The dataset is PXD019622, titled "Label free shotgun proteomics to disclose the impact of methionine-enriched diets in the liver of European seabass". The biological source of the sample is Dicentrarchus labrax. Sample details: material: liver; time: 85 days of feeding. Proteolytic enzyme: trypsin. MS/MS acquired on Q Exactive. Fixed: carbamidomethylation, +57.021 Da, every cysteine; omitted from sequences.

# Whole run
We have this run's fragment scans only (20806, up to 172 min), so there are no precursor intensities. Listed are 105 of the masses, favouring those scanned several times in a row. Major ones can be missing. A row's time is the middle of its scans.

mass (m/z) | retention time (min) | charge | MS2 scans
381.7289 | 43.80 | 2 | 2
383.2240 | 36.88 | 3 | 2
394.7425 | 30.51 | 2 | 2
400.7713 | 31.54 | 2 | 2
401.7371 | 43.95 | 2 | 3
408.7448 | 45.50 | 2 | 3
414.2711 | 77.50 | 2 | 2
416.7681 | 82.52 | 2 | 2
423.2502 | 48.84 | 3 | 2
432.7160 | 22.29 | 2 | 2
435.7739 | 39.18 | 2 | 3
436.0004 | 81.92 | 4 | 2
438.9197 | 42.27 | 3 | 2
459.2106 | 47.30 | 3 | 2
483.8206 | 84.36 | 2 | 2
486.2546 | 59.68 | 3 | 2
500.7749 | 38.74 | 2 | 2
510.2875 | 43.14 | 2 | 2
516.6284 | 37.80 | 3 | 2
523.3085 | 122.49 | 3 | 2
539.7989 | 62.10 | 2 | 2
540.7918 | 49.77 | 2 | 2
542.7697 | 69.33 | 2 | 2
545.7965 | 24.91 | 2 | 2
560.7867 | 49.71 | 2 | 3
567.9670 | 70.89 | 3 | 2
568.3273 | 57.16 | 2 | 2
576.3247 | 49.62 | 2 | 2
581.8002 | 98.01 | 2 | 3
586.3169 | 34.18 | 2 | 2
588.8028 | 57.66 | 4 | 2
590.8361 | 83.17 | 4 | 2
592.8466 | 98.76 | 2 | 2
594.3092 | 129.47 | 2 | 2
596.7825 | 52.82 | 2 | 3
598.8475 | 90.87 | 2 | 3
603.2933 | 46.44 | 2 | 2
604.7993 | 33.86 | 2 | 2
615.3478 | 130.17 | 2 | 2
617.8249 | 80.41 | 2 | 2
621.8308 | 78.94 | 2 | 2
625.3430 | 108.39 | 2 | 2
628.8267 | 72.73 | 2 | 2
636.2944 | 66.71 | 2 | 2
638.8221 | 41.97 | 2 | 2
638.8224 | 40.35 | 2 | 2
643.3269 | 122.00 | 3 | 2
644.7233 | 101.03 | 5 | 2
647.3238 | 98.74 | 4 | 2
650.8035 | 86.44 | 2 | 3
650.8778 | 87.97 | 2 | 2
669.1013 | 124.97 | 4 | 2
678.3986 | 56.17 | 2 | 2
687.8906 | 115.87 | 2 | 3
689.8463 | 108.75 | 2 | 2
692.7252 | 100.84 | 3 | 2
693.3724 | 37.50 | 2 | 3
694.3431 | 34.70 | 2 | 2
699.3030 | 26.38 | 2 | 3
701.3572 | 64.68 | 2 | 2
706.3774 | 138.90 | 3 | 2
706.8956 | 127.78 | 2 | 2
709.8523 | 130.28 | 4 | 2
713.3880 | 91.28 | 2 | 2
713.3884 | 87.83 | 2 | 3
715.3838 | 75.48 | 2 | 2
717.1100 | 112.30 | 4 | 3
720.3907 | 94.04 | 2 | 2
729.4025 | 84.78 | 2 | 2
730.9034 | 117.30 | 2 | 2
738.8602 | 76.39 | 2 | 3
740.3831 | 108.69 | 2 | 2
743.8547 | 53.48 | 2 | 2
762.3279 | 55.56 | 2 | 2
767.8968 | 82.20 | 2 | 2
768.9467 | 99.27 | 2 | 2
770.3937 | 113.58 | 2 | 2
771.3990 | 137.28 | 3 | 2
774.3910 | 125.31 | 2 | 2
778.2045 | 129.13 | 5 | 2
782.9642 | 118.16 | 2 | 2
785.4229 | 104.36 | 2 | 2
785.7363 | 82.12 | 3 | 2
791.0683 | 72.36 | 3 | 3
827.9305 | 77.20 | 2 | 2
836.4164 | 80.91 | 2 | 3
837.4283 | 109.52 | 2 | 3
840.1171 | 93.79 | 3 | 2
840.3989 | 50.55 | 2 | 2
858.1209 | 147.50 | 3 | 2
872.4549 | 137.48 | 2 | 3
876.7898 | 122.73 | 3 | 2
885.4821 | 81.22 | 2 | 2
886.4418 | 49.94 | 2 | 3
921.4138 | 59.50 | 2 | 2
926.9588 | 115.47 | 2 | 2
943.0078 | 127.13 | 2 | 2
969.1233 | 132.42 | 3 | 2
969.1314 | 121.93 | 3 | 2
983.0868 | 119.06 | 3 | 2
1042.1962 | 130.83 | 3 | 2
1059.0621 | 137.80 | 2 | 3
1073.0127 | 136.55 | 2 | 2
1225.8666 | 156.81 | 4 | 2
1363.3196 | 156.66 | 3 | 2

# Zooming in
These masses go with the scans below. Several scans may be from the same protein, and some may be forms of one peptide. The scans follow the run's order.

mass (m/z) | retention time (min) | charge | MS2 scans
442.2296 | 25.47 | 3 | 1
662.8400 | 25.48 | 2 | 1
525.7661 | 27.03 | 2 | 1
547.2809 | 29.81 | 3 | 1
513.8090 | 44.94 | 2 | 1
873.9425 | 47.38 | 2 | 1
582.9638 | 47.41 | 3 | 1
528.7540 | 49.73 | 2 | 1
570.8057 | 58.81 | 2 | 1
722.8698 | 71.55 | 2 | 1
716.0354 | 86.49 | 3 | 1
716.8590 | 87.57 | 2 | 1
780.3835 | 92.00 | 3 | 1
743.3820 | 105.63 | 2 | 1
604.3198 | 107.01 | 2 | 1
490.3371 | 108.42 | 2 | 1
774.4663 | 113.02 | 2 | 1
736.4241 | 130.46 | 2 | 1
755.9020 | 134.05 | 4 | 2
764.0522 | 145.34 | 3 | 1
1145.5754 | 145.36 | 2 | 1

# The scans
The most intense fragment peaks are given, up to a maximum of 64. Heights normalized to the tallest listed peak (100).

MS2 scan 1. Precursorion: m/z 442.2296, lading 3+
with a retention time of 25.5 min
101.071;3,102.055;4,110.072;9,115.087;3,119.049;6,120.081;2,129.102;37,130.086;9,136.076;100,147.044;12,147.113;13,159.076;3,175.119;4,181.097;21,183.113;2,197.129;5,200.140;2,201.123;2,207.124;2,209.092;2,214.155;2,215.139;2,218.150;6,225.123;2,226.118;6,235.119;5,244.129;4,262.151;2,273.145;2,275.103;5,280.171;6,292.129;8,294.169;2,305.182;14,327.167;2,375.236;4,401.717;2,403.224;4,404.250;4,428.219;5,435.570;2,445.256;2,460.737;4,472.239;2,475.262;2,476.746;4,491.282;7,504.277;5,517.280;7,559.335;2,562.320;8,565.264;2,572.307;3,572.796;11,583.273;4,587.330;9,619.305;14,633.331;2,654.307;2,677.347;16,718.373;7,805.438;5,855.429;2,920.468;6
Peak assignments: 136.076 is imm(Y) | 129.102 is y1-H2O | 677.347 is y7 | 305.182 is y3 | 147.113 is y1 | 572.796 is y11-NH3++ | 130.086 is y1-NH3 | 292.129 is b2 | 562.320 is y6 | 517.280 is y10++ | 491.282 is y5 | 218.150 is y2 | 920.468 is y9 | 275.103 is b2-NH3 | 805.438 is y8 | 403.224 is y8++ | 404.250 is y4 | 244.129 is internal DK | 460.737 is y9++ | 572.307 is y11-H2O++ | 159.076 is internal AS | 101.071 is imm(Q) | 201.123 is y2-NH3 | 472.239 is internal LDKD | 200.140 is y2-H2O
Sequences that fit:
1. YQLDKDASVSAK [0.99]
From: Non-selective voltage-gated ion channel VDAC2 (vdac2, A0A8C4GVP1)

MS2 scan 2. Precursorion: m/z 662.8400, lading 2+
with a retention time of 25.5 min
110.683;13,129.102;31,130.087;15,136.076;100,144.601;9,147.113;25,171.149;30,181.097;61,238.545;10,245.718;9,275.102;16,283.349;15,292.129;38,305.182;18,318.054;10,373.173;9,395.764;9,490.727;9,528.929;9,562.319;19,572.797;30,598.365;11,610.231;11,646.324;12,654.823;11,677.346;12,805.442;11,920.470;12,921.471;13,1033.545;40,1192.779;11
Same neutral mass as scan 1, at another charge and at about the same time. The peaks in common include scan 1's b2, y1, y3, y6, y7, y8 and y9.
Peak assignments: 136.076 is imm(Y) | 1033.545 is y10 | 292.129 is b2 | 129.102 is y1-H2O | 572.797 is y11-NH3++ | 147.113 is y1 | 562.319 is y6 | 305.182 is y3 | 275.102 is b2-NH3 | 130.087 is y1-NH3 | 921.471 is y9 isotope | 920.470 is y9 | 677.346 is y7 | 805.442 is y8 | 373.173 is internal DASV
Sequences that fit:
1. YQLDKDASVSAK [0.99]
From: Non-selective voltage-gated ion channel VDAC2 (vdac2, A0A8C4GVP1)

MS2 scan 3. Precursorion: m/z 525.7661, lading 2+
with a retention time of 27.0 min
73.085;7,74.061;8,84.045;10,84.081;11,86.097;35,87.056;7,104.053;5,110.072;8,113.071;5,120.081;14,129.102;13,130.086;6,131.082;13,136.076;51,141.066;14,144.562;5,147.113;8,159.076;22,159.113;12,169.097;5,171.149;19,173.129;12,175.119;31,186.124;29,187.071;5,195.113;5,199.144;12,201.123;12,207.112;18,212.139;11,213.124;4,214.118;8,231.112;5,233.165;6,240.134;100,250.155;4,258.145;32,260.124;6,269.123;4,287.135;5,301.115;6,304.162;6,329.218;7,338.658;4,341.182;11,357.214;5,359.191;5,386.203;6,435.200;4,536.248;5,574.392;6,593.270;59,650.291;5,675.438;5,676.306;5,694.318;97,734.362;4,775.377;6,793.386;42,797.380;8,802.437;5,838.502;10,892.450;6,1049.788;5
Peak assignments: 240.134 is b3-H2O | 694.318 is y6 | 593.270 is y5 | 793.386 is y7 | 258.145 is b3 | 175.119 is y1 | 159.076 is b2 | 171.149 is internal VV-CO | 141.066 is b2-H2O | 131.082 is a2 | 173.129 is internal TV-CO | 201.123 is internal TV | 199.144 is internal VV | 84.045 is imm(E-H2O) | 74.061 is imm(T) | 329.218 is a4 | 304.162 is y2 | 775.377 is y7-H2O | 892.450 is y8 | 260.124 is internal TGT | 536.248 is y4 | 676.306 is y6-H2O | 357.214 is b4 | 104.053 is imm(M) | 287.135 is y2-NH3 | 359.191 is internal VTGT | 338.658 is y6-H2O++ | 435.200 is y3
Sequences that fit:
1. GTVVTGTMER [0.99]
From: Elongation factor Tu (tufm, A0A8P4GFF2)

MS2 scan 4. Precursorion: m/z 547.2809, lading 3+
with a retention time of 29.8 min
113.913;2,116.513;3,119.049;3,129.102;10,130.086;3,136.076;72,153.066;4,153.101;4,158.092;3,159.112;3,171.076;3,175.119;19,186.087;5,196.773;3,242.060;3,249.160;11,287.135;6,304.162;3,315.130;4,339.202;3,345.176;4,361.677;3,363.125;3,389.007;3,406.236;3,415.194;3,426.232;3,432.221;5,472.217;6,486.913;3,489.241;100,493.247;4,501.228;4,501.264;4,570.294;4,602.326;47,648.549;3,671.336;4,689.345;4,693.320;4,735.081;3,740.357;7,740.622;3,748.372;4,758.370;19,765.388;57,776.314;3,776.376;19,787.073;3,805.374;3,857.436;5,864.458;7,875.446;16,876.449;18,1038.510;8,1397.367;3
Peak assignments: 489.241 is y4 | 136.076 is imm(Y) | 765.388 is y6 | 602.326 is y5 | 776.376 is b8 | 758.370 is b8-H2O | 175.119 is y1 | 876.449 is b9 isotope | 875.446 is b9 | 1038.510 is b10 | 864.458 is y7 | 287.135 is y2-NH3 | 472.217 is y4-NH3 | 857.436 is b9-H2O | 186.087 is internal GQ | 432.221 is y3 | 689.345 is b7 | 501.264 is b5 | 671.336 is b7-H2O | 315.130 is internal GQE | 345.176 is b7++ | 415.194 is y3-NH3 | 304.162 is y2 | 426.232 is b4-H2O | 158.092 is y1-NH3 | 339.202 is b3-H2O
Sequences that fit:
1. KEVSGSTSVYLGQER [0.99]
From: Sex hormone-binding globulin (shbg, Q5MNV9)

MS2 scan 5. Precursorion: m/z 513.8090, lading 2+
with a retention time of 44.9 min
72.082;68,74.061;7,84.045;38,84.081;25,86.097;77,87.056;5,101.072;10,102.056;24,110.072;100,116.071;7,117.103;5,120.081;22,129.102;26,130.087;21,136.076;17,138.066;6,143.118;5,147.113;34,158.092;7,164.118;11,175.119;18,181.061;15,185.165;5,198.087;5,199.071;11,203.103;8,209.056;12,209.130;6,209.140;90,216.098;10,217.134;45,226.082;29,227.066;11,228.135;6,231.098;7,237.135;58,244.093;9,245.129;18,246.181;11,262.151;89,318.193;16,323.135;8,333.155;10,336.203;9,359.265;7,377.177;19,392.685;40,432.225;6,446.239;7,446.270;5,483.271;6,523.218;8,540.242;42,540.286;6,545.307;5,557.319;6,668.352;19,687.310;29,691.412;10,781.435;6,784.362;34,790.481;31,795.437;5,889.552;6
Peak assignments: 110.072 is imm(H) | 209.140 is a2 | 86.097 is imm(L/I) | 72.082 is imm(V) | 237.135 is b2 | 84.045 is imm(Q-NH3) | 147.113 is y1 | 790.481 is y7 | 129.102 is y1-H2O | 84.081 is imm(K-NH3) | 120.081 is imm(F) | 130.087 is y1-NH3 | 668.352 is b6 | 318.193 is b3-H2O | 246.181 is y2 | 691.412 is y6 | 333.155 is internal FGQ | 101.072 is imm(Q) | 336.203 is b3 | 359.265 is y3 | 446.239 is internal FGQL | 483.271 is b4 | 781.435 is b7 | 432.225 is internal VFGQ | 889.552 is y8
Sequences that fit:
1. HVVFGQLVK [0.99]
From: Peptidyl-prolyl cis-trans isomerase D (ppid, A0A8P4K9Z1)

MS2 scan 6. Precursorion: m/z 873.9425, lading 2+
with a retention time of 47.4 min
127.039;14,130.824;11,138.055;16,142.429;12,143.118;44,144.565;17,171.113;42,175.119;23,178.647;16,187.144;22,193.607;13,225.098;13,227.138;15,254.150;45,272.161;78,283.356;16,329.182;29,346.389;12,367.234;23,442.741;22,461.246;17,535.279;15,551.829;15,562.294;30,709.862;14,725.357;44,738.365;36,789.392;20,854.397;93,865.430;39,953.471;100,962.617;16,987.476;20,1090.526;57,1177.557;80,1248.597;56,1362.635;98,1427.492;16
Peak assignments: 953.471 is y8 | 1362.635 is y12 | 854.397 is y7 | 1177.557 is y10 | 272.161 is b3 | 1090.526 is y9 | 1248.597 is y11 | 254.150 is b3-H2O | 725.357 is y6 | 143.118 is a2 | 171.113 is b2 | 865.430 is precursor-NH3++ | 738.365 is y13++ | 562.294 is y5 | 329.182 is internal TIN | 367.234 is b4-H2O | 175.119 is y1 | 461.246 is y4 | 225.098 is internal SH
Sequences that fit:
1. GITINASHVEYTTANR [0.99]
From: Elongation factor Tu (tufm, A0A8P4GFF2)

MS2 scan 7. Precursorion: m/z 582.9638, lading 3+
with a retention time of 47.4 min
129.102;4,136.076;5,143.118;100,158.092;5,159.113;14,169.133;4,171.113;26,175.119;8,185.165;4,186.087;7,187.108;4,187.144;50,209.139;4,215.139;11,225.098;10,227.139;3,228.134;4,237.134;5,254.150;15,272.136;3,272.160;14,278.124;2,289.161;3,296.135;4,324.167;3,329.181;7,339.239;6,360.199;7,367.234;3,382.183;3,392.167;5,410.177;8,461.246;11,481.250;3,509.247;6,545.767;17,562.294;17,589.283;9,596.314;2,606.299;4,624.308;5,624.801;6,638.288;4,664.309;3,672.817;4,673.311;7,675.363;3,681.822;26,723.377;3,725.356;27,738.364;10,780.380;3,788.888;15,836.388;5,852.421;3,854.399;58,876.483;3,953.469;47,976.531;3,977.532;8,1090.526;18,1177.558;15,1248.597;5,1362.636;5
The same neutral mass as scan 6, in a different charge state and at about the same time. The peaks in common include that scan's y6, y7, y8, y9, y10, y11, y12 and y13++.
Peak assignments: 143.118 is a2 | 854.399 is y7 | 187.144 is internal IT-CO | 953.469 is y8 | 725.356 is y6 | 681.822 is y12++ | 171.113 is b2 | 1090.526 is y9 | 545.767 is y9++ | 562.294 is y5 | 1177.558 is y10 | 254.150 is b3-H2O | 788.888 is y14++ | 272.160 is b3 | 461.246 is y4 | 215.139 is internal IT | 225.098 is internal SH | 738.364 is y13++ | 589.283 is y10++ | 175.119 is y1 | 410.177 is internal NASH | 186.087 is internal NA | 360.199 is y3 | 329.181 is internal TIN | 673.311 is y12-NH3++ | 624.801 is y11++ | 836.388 is y7-H2O | 158.092 is y1-NH3 | 1362.636 is y12 | 237.134 is internal HV | 136.076 is imm(Y) | 1248.597 is y11 | 228.134 is internal IN | 209.139 is internal HV-CO | 296.135 is internal ASH | 672.817 is y12-H2O++ | 272.136 is y2-NH3 | 324.167 is internal SHV | 289.161 is y2 | 780.380 is y14-NH3++ | 367.234 is b4-H2O | 278.124 is internal ASH-H2O
Sequences that fit:
1. GITINASHVEYTTANR [0.99]
From: Elongation factor Tu (tufm, A0A8P4GFF2)

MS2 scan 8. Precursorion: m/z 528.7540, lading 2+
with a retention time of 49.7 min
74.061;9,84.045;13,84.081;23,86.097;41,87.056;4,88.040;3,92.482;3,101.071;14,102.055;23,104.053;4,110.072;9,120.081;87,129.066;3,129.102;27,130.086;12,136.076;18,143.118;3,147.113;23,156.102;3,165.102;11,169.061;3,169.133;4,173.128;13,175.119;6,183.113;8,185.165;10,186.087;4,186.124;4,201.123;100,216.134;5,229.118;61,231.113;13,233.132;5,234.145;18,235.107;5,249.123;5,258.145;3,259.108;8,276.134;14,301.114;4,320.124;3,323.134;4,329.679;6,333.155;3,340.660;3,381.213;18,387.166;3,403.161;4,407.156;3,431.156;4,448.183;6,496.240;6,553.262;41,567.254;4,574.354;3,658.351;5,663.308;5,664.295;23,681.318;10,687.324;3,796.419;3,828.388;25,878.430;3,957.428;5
Peak assignments: 201.123 is a2 | 120.081 is imm(F) | 229.118 is b2 | 553.262 is y5 | 129.102 is y1-H2O | 828.388 is y7 | 147.113 is y1 | 664.295 is y6-NH3 | 102.055 is imm(E) | 84.081 is imm(K-NH3) | 234.145 is y2 | 381.213 is y3 | 101.071 is imm(Q) | 276.134 is internal FQ | 84.045 is imm(E-H2O) | 130.086 is y1-NH3 | 681.318 is y6 | 496.240 is y4 | 448.183 is internal FQGD | 663.308 is y6-H2O | 216.134 is y2-H2O | 957.428 is y8 | 235.107 is internal FS | 301.114 is internal QGD | 186.087 is internal QG | 88.040 is imm(D) | 407.156 is internal GDFS | 333.155 is internal FQG | 320.124 is internal GDF
Sequences that fit:
1. VEFQGDFSK [0.99]
From: Sex hormone-binding globulin (shbg, Q5MNV9)

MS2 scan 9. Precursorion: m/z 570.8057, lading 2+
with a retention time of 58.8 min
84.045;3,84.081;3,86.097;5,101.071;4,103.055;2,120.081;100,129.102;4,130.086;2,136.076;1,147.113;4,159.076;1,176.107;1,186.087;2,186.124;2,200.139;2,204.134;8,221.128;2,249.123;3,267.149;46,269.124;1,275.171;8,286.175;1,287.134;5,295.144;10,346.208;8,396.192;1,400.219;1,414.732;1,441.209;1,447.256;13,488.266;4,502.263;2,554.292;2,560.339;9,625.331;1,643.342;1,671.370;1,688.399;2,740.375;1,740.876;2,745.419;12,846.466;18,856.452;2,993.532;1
Peak assignments: 120.081 is imm(F) | 267.149 is a2 | 846.466 is y9 | 447.256 is y5 | 745.419 is y8 | 295.144 is b2 | 560.339 is y6 | 275.171 is y3 | 346.208 is y4 | 204.134 is y2 | 287.134 is internal TGQ | 86.097 is imm(L/I) | 129.102 is y1-H2O | 101.071 is imm(Q) | 488.266 is y10-H2O++ | 147.113 is y1 | 84.081 is imm(K-NH3) | 249.123 is internal FT | 84.045 is imm(Q-NH3) | 688.399 is y7 | 186.124 is y2-H2O | 186.087 is internal GQ | 221.128 is internal FT-CO | 130.086 is y1-NH3 | 396.192 is b3 | 671.370 is y7-NH3 | 269.124 is internal TGQ-H2O | 400.219 is internal TGQI | 159.076 is internal TG | 993.532 is y10 | 414.732 is y9-H2O++ | 286.175 is internal ITA
Sequences that fit:
1. FFTGQITAAGK [0.99]
From: NAD(P) transhydrogenase, mitochondrial (A0A8C4EZ45)

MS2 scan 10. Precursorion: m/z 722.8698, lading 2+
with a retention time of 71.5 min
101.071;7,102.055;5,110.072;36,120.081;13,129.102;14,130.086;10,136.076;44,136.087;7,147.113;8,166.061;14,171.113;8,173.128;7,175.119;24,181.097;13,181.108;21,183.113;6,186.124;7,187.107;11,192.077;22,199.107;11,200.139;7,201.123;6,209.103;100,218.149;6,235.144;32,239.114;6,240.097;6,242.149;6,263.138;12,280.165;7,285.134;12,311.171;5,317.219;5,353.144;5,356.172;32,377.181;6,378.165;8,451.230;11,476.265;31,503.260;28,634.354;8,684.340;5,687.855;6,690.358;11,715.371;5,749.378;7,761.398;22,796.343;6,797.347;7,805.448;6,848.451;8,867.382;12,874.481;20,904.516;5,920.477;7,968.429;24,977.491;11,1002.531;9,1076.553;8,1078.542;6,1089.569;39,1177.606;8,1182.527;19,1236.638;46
Peak assignments: 209.103 is b2 | 1236.638 is y11 | 1089.569 is y10 | 110.072 is imm(H) | 356.172 is b3 | 476.265 is y4 | 175.119 is y1 | 761.398 is y7 | 181.108 is a2 | 874.481 is y8 | 120.081 is imm(F) | 285.134 is internal HF | 690.358 is y6 | 1002.531 is y9 | 171.113 is internal AV | 101.071 is imm(Q) | 242.149 is internal QL | 684.340 is b6
Sequences that fit:
1. AHFSQLAVDAVMR [0.99]
From: T-complex protein 1 subunit beta (cct2, A0A8C4HNT2)

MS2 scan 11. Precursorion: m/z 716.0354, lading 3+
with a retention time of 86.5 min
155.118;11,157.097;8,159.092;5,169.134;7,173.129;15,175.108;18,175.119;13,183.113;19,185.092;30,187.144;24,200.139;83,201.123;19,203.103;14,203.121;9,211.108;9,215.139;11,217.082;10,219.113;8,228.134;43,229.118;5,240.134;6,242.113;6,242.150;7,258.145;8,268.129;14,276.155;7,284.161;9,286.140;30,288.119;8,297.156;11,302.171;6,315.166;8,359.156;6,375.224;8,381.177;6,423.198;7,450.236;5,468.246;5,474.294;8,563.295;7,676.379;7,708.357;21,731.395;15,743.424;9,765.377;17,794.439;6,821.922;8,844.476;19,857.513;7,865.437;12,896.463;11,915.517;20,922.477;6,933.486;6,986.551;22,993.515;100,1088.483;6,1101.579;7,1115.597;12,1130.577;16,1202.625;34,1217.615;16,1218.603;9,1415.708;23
Peak assignments: 993.515 is y8 | 286.140 is b3-H2O | 185.092 is b2-H2O | 1415.708 is y12 | 708.357 is y12++ | 175.108 is a2 | 765.377 is y13++ | 1130.577 is y9 | 1217.615 is y10 | 731.395 is b7 | 203.103 is b2 | 175.119 is y1 | 865.437 is y15++ | 896.463 is y7 | 297.156 is internal SIN-H2O | 284.161 is internal TLS-H2O | 821.922 is y14++ | 315.166 is internal SIN | 563.295 is y4 | 423.198 is internal PTSH | 276.155 is a3 | 676.379 is y5 | 302.171 is internal TLS | 159.092 is imm(W)
Sequences that fit:
1. TTTLSINPTSHPGYLTTWR [0.99]
From: Sex hormone-binding globulin (shbg, Q5MNV9)

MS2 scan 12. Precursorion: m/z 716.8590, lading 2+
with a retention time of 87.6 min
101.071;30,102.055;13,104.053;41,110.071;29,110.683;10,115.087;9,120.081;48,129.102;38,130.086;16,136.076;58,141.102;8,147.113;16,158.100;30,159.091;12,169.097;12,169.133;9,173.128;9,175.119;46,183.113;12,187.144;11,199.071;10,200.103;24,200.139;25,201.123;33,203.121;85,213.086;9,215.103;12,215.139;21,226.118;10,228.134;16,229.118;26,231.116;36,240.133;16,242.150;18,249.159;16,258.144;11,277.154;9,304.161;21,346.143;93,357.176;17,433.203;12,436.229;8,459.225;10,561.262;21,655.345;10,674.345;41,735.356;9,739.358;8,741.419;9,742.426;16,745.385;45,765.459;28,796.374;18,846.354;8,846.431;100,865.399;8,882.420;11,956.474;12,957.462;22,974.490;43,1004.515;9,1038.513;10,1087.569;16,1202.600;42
Peak assignments: 846.431 is y7 | 346.143 is b3 | 203.121 is a2 | 175.119 is y1 | 745.385 is y6 | 974.490 is y8 | 1202.600 is y10 | 674.345 is y5 | 104.053 is imm(M) | 231.116 is b2 | 201.123 is internal DL-CO | 101.071 is imm(Q) | 229.118 is internal DL | 957.462 is y8-NH3 | 561.262 is y4 | 304.161 is y2 | 242.150 is internal LQ | 357.176 is internal DLQ | 1087.569 is y9 | 102.055 is imm(E) | 215.103 is internal VD | 433.203 is y3 | 956.474 is y8-H2O | 459.225 is b4
Sequences that fit:
1. MVDLQTALQEER [0.99]
From: Cingulin (LOC127366716, A0A8C4F1Y5)

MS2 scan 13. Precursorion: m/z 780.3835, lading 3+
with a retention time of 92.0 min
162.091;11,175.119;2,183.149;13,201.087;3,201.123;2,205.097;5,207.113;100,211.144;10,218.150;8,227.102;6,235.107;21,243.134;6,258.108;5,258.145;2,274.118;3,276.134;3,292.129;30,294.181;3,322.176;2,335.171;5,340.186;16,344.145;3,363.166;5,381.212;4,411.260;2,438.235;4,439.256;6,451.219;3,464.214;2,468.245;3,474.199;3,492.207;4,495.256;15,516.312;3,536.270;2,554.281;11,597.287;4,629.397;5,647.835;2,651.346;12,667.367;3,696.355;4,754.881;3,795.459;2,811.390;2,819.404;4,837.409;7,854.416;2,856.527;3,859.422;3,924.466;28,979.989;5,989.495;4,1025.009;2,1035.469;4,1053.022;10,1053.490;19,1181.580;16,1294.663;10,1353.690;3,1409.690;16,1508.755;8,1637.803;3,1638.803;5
Peak assignments: 207.113 is a2 | 292.129 is b3 | 924.466 is y18++ | 235.107 is b2 | 1053.490 is y11 | 1409.690 is y14 | 340.186 is internal EPL | 1181.580 is y12 | 495.256 is y5 | 183.149 is internal PL-CO | 651.346 is y7 | 554.281 is internal PLEVD | 1294.663 is y13 | 211.144 is internal PL | 1053.022 is y21++ | 218.150 is y2 | 1508.755 is y15 | 837.409 is y9 | 243.134 is internal LE | 439.256 is internal PLEV | 227.102 is internal EP | 363.166 is b4 | 205.097 is internal FG | 1638.803 is y16 isotope | 335.171 is a4 | 258.108 is internal GAE | 819.404 is y16++ | 1035.469 is y11-H2O | 381.212 is y3 | 492.207 is b5 | 438.235 is y4 | 754.881 is y15++ | 274.118 is b3-H2O | 667.367 is internal PLEVDL | 1637.803 is y16 | 201.087 is internal AE | 344.145 is internal EVD | 276.134 is internal FGA | 474.199 is b5-H2O | 647.835 is y13++ | 322.176 is internal EPL-H2O | 201.123 is y2-NH3 | 258.145 is internal KE | 464.214 is a5
Sequences that fit:
1. SFGAEPLEVDLKESGEGVGGYAK [0.99]
From: NAD(P) transhydrogenase, mitochondrial (A0A8C4EZ45)

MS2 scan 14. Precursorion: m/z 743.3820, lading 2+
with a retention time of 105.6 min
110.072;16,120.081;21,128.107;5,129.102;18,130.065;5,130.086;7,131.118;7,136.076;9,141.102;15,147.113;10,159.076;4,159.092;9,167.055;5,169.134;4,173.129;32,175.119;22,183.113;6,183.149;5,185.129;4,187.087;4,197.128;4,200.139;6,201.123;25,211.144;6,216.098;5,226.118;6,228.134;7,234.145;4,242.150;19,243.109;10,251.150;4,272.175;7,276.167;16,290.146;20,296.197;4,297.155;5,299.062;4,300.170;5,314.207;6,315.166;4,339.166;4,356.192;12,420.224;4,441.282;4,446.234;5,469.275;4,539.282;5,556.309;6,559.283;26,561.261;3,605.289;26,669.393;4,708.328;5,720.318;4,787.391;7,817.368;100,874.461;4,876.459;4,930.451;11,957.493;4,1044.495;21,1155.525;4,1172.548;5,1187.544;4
Peak assignments: 817.368 is y7 | 173.129 is a2 | 605.289 is y5 | 201.123 is b2 | 175.119 is y1 | 1044.495 is y9 | 290.146 is y2 | 242.150 is internal LQ | 356.192 is internal LQN | 930.451 is y8 | 243.109 is internal QN | 228.134 is internal NI | 183.113 is b2-H2O | 200.139 is internal NI-CO | 211.144 is internal IP | 314.207 is b3 | 556.309 is b5 | 1172.548 is y10 | 539.282 is b5-NH3 | 183.149 is internal IP-CO | 669.393 is b6 | 720.318 is y6 | 1155.525 is y10-NH3 | 469.275 is internal LLQN | 296.197 is b3-H2O
Sequences that fit:
1. SLLQNIPDLSDDR [0.99]
From: Squalene monooxygenase (sqlea, A0A8C4FAI9)

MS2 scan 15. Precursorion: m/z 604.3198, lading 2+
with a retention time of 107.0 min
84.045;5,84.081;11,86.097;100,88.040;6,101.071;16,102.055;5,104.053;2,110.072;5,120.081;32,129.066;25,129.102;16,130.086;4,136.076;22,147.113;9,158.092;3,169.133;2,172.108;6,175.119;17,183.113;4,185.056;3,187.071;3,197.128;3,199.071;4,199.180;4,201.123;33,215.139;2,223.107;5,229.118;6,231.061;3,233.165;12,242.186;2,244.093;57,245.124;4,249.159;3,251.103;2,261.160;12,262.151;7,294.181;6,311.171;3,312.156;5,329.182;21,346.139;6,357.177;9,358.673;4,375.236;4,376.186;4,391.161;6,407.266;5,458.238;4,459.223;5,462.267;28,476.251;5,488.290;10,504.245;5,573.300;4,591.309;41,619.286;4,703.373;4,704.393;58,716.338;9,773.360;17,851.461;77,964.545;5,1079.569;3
Peak assignments: 86.097 is imm(L/I) | 851.461 is y7 | 244.093 is b2 | 201.123 is internal IS | 120.081 is imm(F) | 329.182 is a3 | 129.102 is y1-H2O | 101.071 is a1 | 84.081 is imm(K-NH3) | 357.177 is b3 | 147.113 is y1 | 229.118 is internal DI | 294.181 is y2 | 88.040 is imm(D) | 964.545 is y8 | 102.055 is imm(E) | 459.223 is internal SKEN | 84.045 is imm(E-H2O) | 130.086 is y1-NH3 | 375.236 is y3-H2O | 183.113 is internal IS-H2O | 1079.569 is y9
Sequences that fit:
1. QDISKENVFK [0.98]
From: Protein phosphatase 1, regulatory subunit 15B (LOC127352404, A0A8C4ER14)

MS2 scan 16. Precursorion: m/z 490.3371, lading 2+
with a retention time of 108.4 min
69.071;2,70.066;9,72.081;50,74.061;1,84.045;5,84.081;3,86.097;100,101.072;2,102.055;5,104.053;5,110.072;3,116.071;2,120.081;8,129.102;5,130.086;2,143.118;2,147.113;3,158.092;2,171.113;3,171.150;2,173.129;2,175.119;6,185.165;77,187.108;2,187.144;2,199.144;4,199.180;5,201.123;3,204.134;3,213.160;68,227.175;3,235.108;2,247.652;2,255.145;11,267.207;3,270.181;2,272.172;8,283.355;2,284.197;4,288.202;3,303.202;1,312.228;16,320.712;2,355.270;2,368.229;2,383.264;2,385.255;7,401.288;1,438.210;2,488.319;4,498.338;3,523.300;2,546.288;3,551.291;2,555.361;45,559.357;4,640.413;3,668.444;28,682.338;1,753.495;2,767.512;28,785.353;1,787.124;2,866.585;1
Peak assignments: 86.097 is imm(L/I) | 185.165 is a2 | 213.160 is b2 | 72.081 is imm(V) | 555.361 is y5 | 668.444 is y6 | 767.512 is y7 | 312.228 is b3 | 255.145 is y2-NH3 | 70.066 is imm(P) | 272.172 is y2 | 385.255 is y3 | 175.119 is y1 | 199.180 is internal LL-CO | 284.197 is internal LGL | 199.144 is internal VV | 498.338 is y4 | 227.175 is internal LL | 171.113 is internal LG | 171.150 is internal VV-CO | 270.181 is internal VLG | 368.229 is y3-NH3 | 158.092 is y1-NH3 | 383.264 is internal VLGL | 143.118 is internal LG-CO | 866.585 is y8
Sequences that fit:
1. IVVLGLLPR [0.99]
From: Platelet-activating factor acetylhydrolase IB subunit alpha2 (pafah1b2, A0A8C4IKW2)

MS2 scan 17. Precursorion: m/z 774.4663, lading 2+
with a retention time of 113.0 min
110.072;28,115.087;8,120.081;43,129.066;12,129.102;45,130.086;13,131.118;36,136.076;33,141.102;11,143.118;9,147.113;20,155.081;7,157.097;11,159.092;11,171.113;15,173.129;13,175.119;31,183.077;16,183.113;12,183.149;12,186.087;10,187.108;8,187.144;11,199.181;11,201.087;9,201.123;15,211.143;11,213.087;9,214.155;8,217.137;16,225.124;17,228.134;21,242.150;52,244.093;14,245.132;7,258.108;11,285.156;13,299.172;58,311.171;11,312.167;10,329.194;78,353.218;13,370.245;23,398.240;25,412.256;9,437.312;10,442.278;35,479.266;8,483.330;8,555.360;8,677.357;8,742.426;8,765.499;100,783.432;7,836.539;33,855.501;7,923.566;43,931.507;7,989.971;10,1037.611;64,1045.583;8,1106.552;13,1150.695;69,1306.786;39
Peak assignments: 765.499 is y7 | 329.194 is y3 | 1150.695 is y11 | 1037.611 is y10 | 299.172 is b3 | 242.150 is b2 | 129.102 is internal GV-CO | 923.566 is y9 | 1306.786 is y13 | 442.278 is y4 | 836.539 is y8 | 175.119 is y1 | 398.240 is b4 | 370.245 is a4 | 228.134 is internal LN | 225.124 is b2-NH3 | 285.156 is internal QGV | 183.149 is internal PL-CO | 157.097 is internal GV | 211.143 is internal PL | 437.312 is internal PLLL | 186.087 is internal QG | 312.167 is y3-NH3 | 214.155 is a2 | 555.360 is y5 | 155.081 is internal PG | 783.432 is b8
Sequences that fit:
1. LQGVLNSAPLLLPGR [0.99]
From: NAD(P) transhydrogenase, mitochondrial (A0A8C4EZ45)

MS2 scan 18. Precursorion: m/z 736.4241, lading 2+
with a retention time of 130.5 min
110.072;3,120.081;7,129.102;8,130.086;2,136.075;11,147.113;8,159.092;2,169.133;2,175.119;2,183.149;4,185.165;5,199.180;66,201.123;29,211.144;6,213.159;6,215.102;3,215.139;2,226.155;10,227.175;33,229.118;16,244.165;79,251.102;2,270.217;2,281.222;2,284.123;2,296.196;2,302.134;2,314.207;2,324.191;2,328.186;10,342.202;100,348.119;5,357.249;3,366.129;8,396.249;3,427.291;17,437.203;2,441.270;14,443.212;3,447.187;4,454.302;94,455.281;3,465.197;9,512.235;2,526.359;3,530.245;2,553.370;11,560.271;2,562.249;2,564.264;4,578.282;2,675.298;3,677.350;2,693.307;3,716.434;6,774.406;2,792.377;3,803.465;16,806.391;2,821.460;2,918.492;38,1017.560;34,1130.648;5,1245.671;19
Peak assignments: 342.202 is b3 | 454.302 is y4 | 244.165 is y2 | 199.180 is a2 | 918.492 is y8 | 1017.560 is y9 | 227.175 is b2 | 201.123 is internal LD-CO | 1245.671 is y11 | 427.291 is a4 | 229.118 is internal LD | 803.465 is y7 | 441.270 is internal LDIV | 553.370 is y5 | 136.075 is imm(Y) | 226.155 is y2-H2O | 328.186 is internal DIV | 465.197 is internal VDSY | 129.102 is y1-H2O | 147.113 is y1 | 366.129 is internal DSY | 211.144 is internal PL | 213.159 is internal IV | 716.434 is y6 | 348.119 is internal DSY-H2O | 1130.648 is y10 | 185.165 is internal IV-CO | 183.149 is internal PL-CO | 455.281 is b4 | 357.249 is y3 | 443.212 is internal DIVD | 215.102 is internal VD | 314.207 is a3 | 251.102 is internal SY | 302.134 is internal VDS | 130.086 is y1-NH3 | 324.191 is b3-H2O | 284.123 is internal VDS-H2O
Sequences that fit:
1. LLDIVDSYVPLPK [0.99]
From: Elongation factor Tu (tufm, A0A8P4GFF2)

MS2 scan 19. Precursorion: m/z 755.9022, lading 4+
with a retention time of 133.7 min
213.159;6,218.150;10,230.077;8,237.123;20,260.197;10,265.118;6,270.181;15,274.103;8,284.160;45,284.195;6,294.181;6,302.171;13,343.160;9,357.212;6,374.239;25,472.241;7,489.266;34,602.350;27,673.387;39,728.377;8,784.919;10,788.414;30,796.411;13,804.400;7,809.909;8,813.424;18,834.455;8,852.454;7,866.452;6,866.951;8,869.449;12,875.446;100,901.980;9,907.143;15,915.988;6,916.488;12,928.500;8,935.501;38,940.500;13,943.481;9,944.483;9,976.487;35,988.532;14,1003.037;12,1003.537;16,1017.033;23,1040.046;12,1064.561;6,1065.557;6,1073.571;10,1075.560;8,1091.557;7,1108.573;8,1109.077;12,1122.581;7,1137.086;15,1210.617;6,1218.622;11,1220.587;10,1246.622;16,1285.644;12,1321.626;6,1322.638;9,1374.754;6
Peak assignments: 875.446 is y8 | 284.160 is b3-H2O | 673.387 is y6 | 935.501 is b17++ | 489.266 is y4 | 788.414 is y7 | 602.350 is y5 | 374.239 is y3 | 1017.033 is b18++ | 907.143 is y24+++ | 270.181 is internal VLG | 1137.086 is y20++ | 988.532 is y9 | 302.171 is b3 | 1109.077 is y19++ isotope | 1040.046 is y18++ | 869.449 is y23+++ | 1218.622 is y21++ | 1073.571 is b19++ | 260.197 is y2 | 343.160 is internal IDN | 901.980 is y16++ | 274.103 is internal SDA | 230.077 is internal DN | 1108.573 is y19++ | 472.241 is y4-NH3 | 284.195 is internal LGL | 1064.561 is b19-H2O++ | 1374.754 is b12 | 357.212 is y3-NH3 | 213.159 is internal VL
Sequences that fit:
1. TTVLGLYGHYIRPQVGNYLSDAIDNIK [0.99]
From: Apolipoprotein A-II (apoa2, A0A8C4DAE6)

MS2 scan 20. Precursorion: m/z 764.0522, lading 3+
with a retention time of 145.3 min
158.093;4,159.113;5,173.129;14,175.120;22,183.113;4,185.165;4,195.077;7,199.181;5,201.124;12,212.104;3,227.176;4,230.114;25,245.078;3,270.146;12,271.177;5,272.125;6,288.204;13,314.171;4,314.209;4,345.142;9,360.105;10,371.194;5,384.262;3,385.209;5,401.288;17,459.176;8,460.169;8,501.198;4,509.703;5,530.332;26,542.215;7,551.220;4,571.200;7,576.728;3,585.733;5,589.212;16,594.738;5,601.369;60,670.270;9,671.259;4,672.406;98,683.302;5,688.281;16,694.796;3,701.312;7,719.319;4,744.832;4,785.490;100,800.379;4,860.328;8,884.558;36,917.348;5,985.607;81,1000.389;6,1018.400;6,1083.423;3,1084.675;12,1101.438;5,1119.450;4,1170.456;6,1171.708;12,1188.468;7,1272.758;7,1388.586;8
Peak assignments: 785.490 is y7 | 672.406 is y6 | 985.607 is y9 | 601.369 is y5 | 884.558 is y8 | 530.332 is y4 | 230.114 is b2 | 175.120 is y1 | 401.288 is y3 | 589.212 is b5 | 688.281 is b6 | 173.129 is internal VT-CO | 288.204 is y2 | 1084.675 is y10 | 1171.708 is y11 | 201.124 is internal VT | 360.105 is internal DDE | 345.142 is b3 | 670.270 is b6-H2O | 860.328 is b8 | 459.176 is internal DDEV | 460.169 is b4 | 1388.586 is b14-H2O | 1188.468 is b12-H2O | 571.200 is b5-H2O | 1272.758 is y12 | 272.125 is internal VGD | 1018.400 is b10 | 1000.389 is b10-H2O | 199.181 is internal LL-CO | 271.177 is y2-NH3 | 1101.438 is b11-H2O | 385.209 is internal LAAE | 917.348 is b9 | 183.113 is internal VT-H2O | 671.259 is b6-NH3 | 314.171 is internal AEL | 314.209 is internal TVL | 227.176 is internal LL | 1119.450 is b11 | 158.093 is y1-NH3 | 212.104 is b2-H2O | 384.262 is y3-NH3 | 245.078 is internal DE
Sequences that fit:
1. TQDDEVGDGTTSVTVLAAELLR [0.99]
From: T-complex protein 1 subunit beta (cct2, A0A8C4HNT2)

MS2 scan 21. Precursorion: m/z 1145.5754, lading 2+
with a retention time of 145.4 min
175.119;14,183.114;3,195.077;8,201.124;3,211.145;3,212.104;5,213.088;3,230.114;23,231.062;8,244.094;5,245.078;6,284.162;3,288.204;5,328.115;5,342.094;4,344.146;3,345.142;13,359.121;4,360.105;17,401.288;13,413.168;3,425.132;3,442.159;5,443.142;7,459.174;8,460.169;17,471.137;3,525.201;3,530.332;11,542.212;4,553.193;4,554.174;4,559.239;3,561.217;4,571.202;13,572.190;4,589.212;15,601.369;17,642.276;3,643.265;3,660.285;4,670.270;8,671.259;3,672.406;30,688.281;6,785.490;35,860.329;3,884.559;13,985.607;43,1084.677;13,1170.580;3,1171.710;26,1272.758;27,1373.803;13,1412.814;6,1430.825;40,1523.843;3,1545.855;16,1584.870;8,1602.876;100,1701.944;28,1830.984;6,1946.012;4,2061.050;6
Same neutral mass as scan 20, in a different charge state and at about the same time. The peaks in common include scan 20's y5, y6, y7, y8, y9, y10, y11 and y12.
Peak assignments: 1602.876 is y16 | 985.607 is y9 | 1430.825 is y14 | 785.490 is y7 | 672.406 is y6 | 1701.944 is y17 | 1272.758 is y12 | 1171.710 is y11 | 230.114 is b2 | 601.369 is y5 | 360.105 is internal DDE | 460.169 is b4 | 1545.855 is y15 | 589.212 is b5 | 175.119 is y1 | 1084.677 is y10 | 884.559 is y8 | 571.202 is b5-H2O | 1373.803 is y13 | 345.142 is b3 | 401.288 is y3 | 530.332 is y4 | 1584.870 is y16-H2O | 670.270 is b6-H2O | 231.062 is internal DD | 459.174 is internal DDEV | 443.142 is b4-NH3 | 2061.050 is y20 | 1830.984 is y18 | 688.281 is b6 | 1412.814 is y14-H2O | 245.078 is internal DE | 212.104 is b2-H2O | 244.094 is internal QD | 442.159 is b4-H2O | 288.204 is y2 | 328.115 is b3-NH3 | 1946.012 is y19 | 342.094 is internal DDE-H2O | 359.121 is internal QDD | 572.190 is b5-NH3 | 660.285 is a6 | 561.217 is a5 | 183.114 is internal VT-H2O | 860.329 is b8 | 213.088 is b2-NH3 | 201.124 is internal VT | 671.259 is b6-NH3 | 344.146 is internal DEV
Sequences that fit:
1. TQDDEVGDGTTSVTVLAAELLR [0.99]
From: T-complex protein 1 subunit beta (cct2, A0A8C4HNT2)

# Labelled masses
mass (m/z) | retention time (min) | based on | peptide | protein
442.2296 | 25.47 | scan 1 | YQLDKDASVSAK | vdac2
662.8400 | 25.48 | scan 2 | YQLDKDASVSAK | vdac2
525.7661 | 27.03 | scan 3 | GTVVTGTMER | tufm
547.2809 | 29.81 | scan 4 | KEVSGSTSVYLGQER | shbg
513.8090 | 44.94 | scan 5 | HVVFGQLVK | ppid
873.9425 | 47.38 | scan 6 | GITINASHVEYTTANR | tufm
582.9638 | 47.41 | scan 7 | GITINASHVEYTTANR | tufm
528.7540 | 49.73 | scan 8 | VEFQGDFSK | shbg
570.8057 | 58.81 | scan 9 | FFTGQITAAGK | NAD(P) transhydrogenase, mitochondrial (A0A8C4EZ45)
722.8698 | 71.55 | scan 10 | AHFSQLAVDAVMR | cct2
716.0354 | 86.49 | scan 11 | TTTLSINPTSHPGYLTTWR | shbg
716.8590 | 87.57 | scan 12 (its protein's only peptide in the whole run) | MVDLQTALQEER | Cingulin (A0A8C4F1Y5) (rests on one peptide)
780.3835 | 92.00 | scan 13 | SFGAEPLEVDLKESGEGVGGYAK | NAD(P) transhydrogenase, mitochondrial (A0A8C4EZ45)
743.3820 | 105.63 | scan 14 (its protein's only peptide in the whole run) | SLLQNIPDLSDDR | sqlea (rests on one peptide)
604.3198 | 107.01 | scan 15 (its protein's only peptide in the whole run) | QDISKENVFK | Protein phosphatase 1, regulatory subunit 15B (A0A8C4ER14) (rests on one peptide)
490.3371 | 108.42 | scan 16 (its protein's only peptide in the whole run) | IVVLGLLPR | pafah1b2 (rests on one peptide)
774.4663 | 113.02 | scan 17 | LQGVLNSAPLLLPGR | NAD(P) transhydrogenase, mitochondrial (A0A8C4EZ45)
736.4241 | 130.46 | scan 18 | LLDIVDSYVPLPK | tufm
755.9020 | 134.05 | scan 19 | TTVLGLYGHYIRPQVGNYLSDAIDNIK | apoa2
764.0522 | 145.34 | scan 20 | TQDDEVGDGTTSVTVLAAELLR | cct2
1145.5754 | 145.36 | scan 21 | TQDDEVGDGTTSVTVLAAELLR | cct2

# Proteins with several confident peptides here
- Scans 3, 6, 7 and 18: 3 peptides of Elongation factor Tu (tufm, A0A8P4GFF2). These scans cover residues 108-123, 242-254 and 275-284 of its 453 residues.
- Scans 4, 8 and 11: 3 peptides of Sex hormone-binding globulin (shbg, Q5MNV9). These scans cover residues 35-49, 248-256 and 322-340 of its 396 residues.
- Scans 9, 13 and 17: 3 peptides of NAD(P) transhydrogenase, mitochondrial (A0A8C4EZ45). These scans cover residues 215-225, 269-291 and 763-777 of its 1085 residues.
- Scans 10, 20 and 21: 2 peptides of T-complex protein 1 subunit beta (cct2, A0A8C4HNT2). These scans cover residues 91-112 and 178-190 of its 536 residues.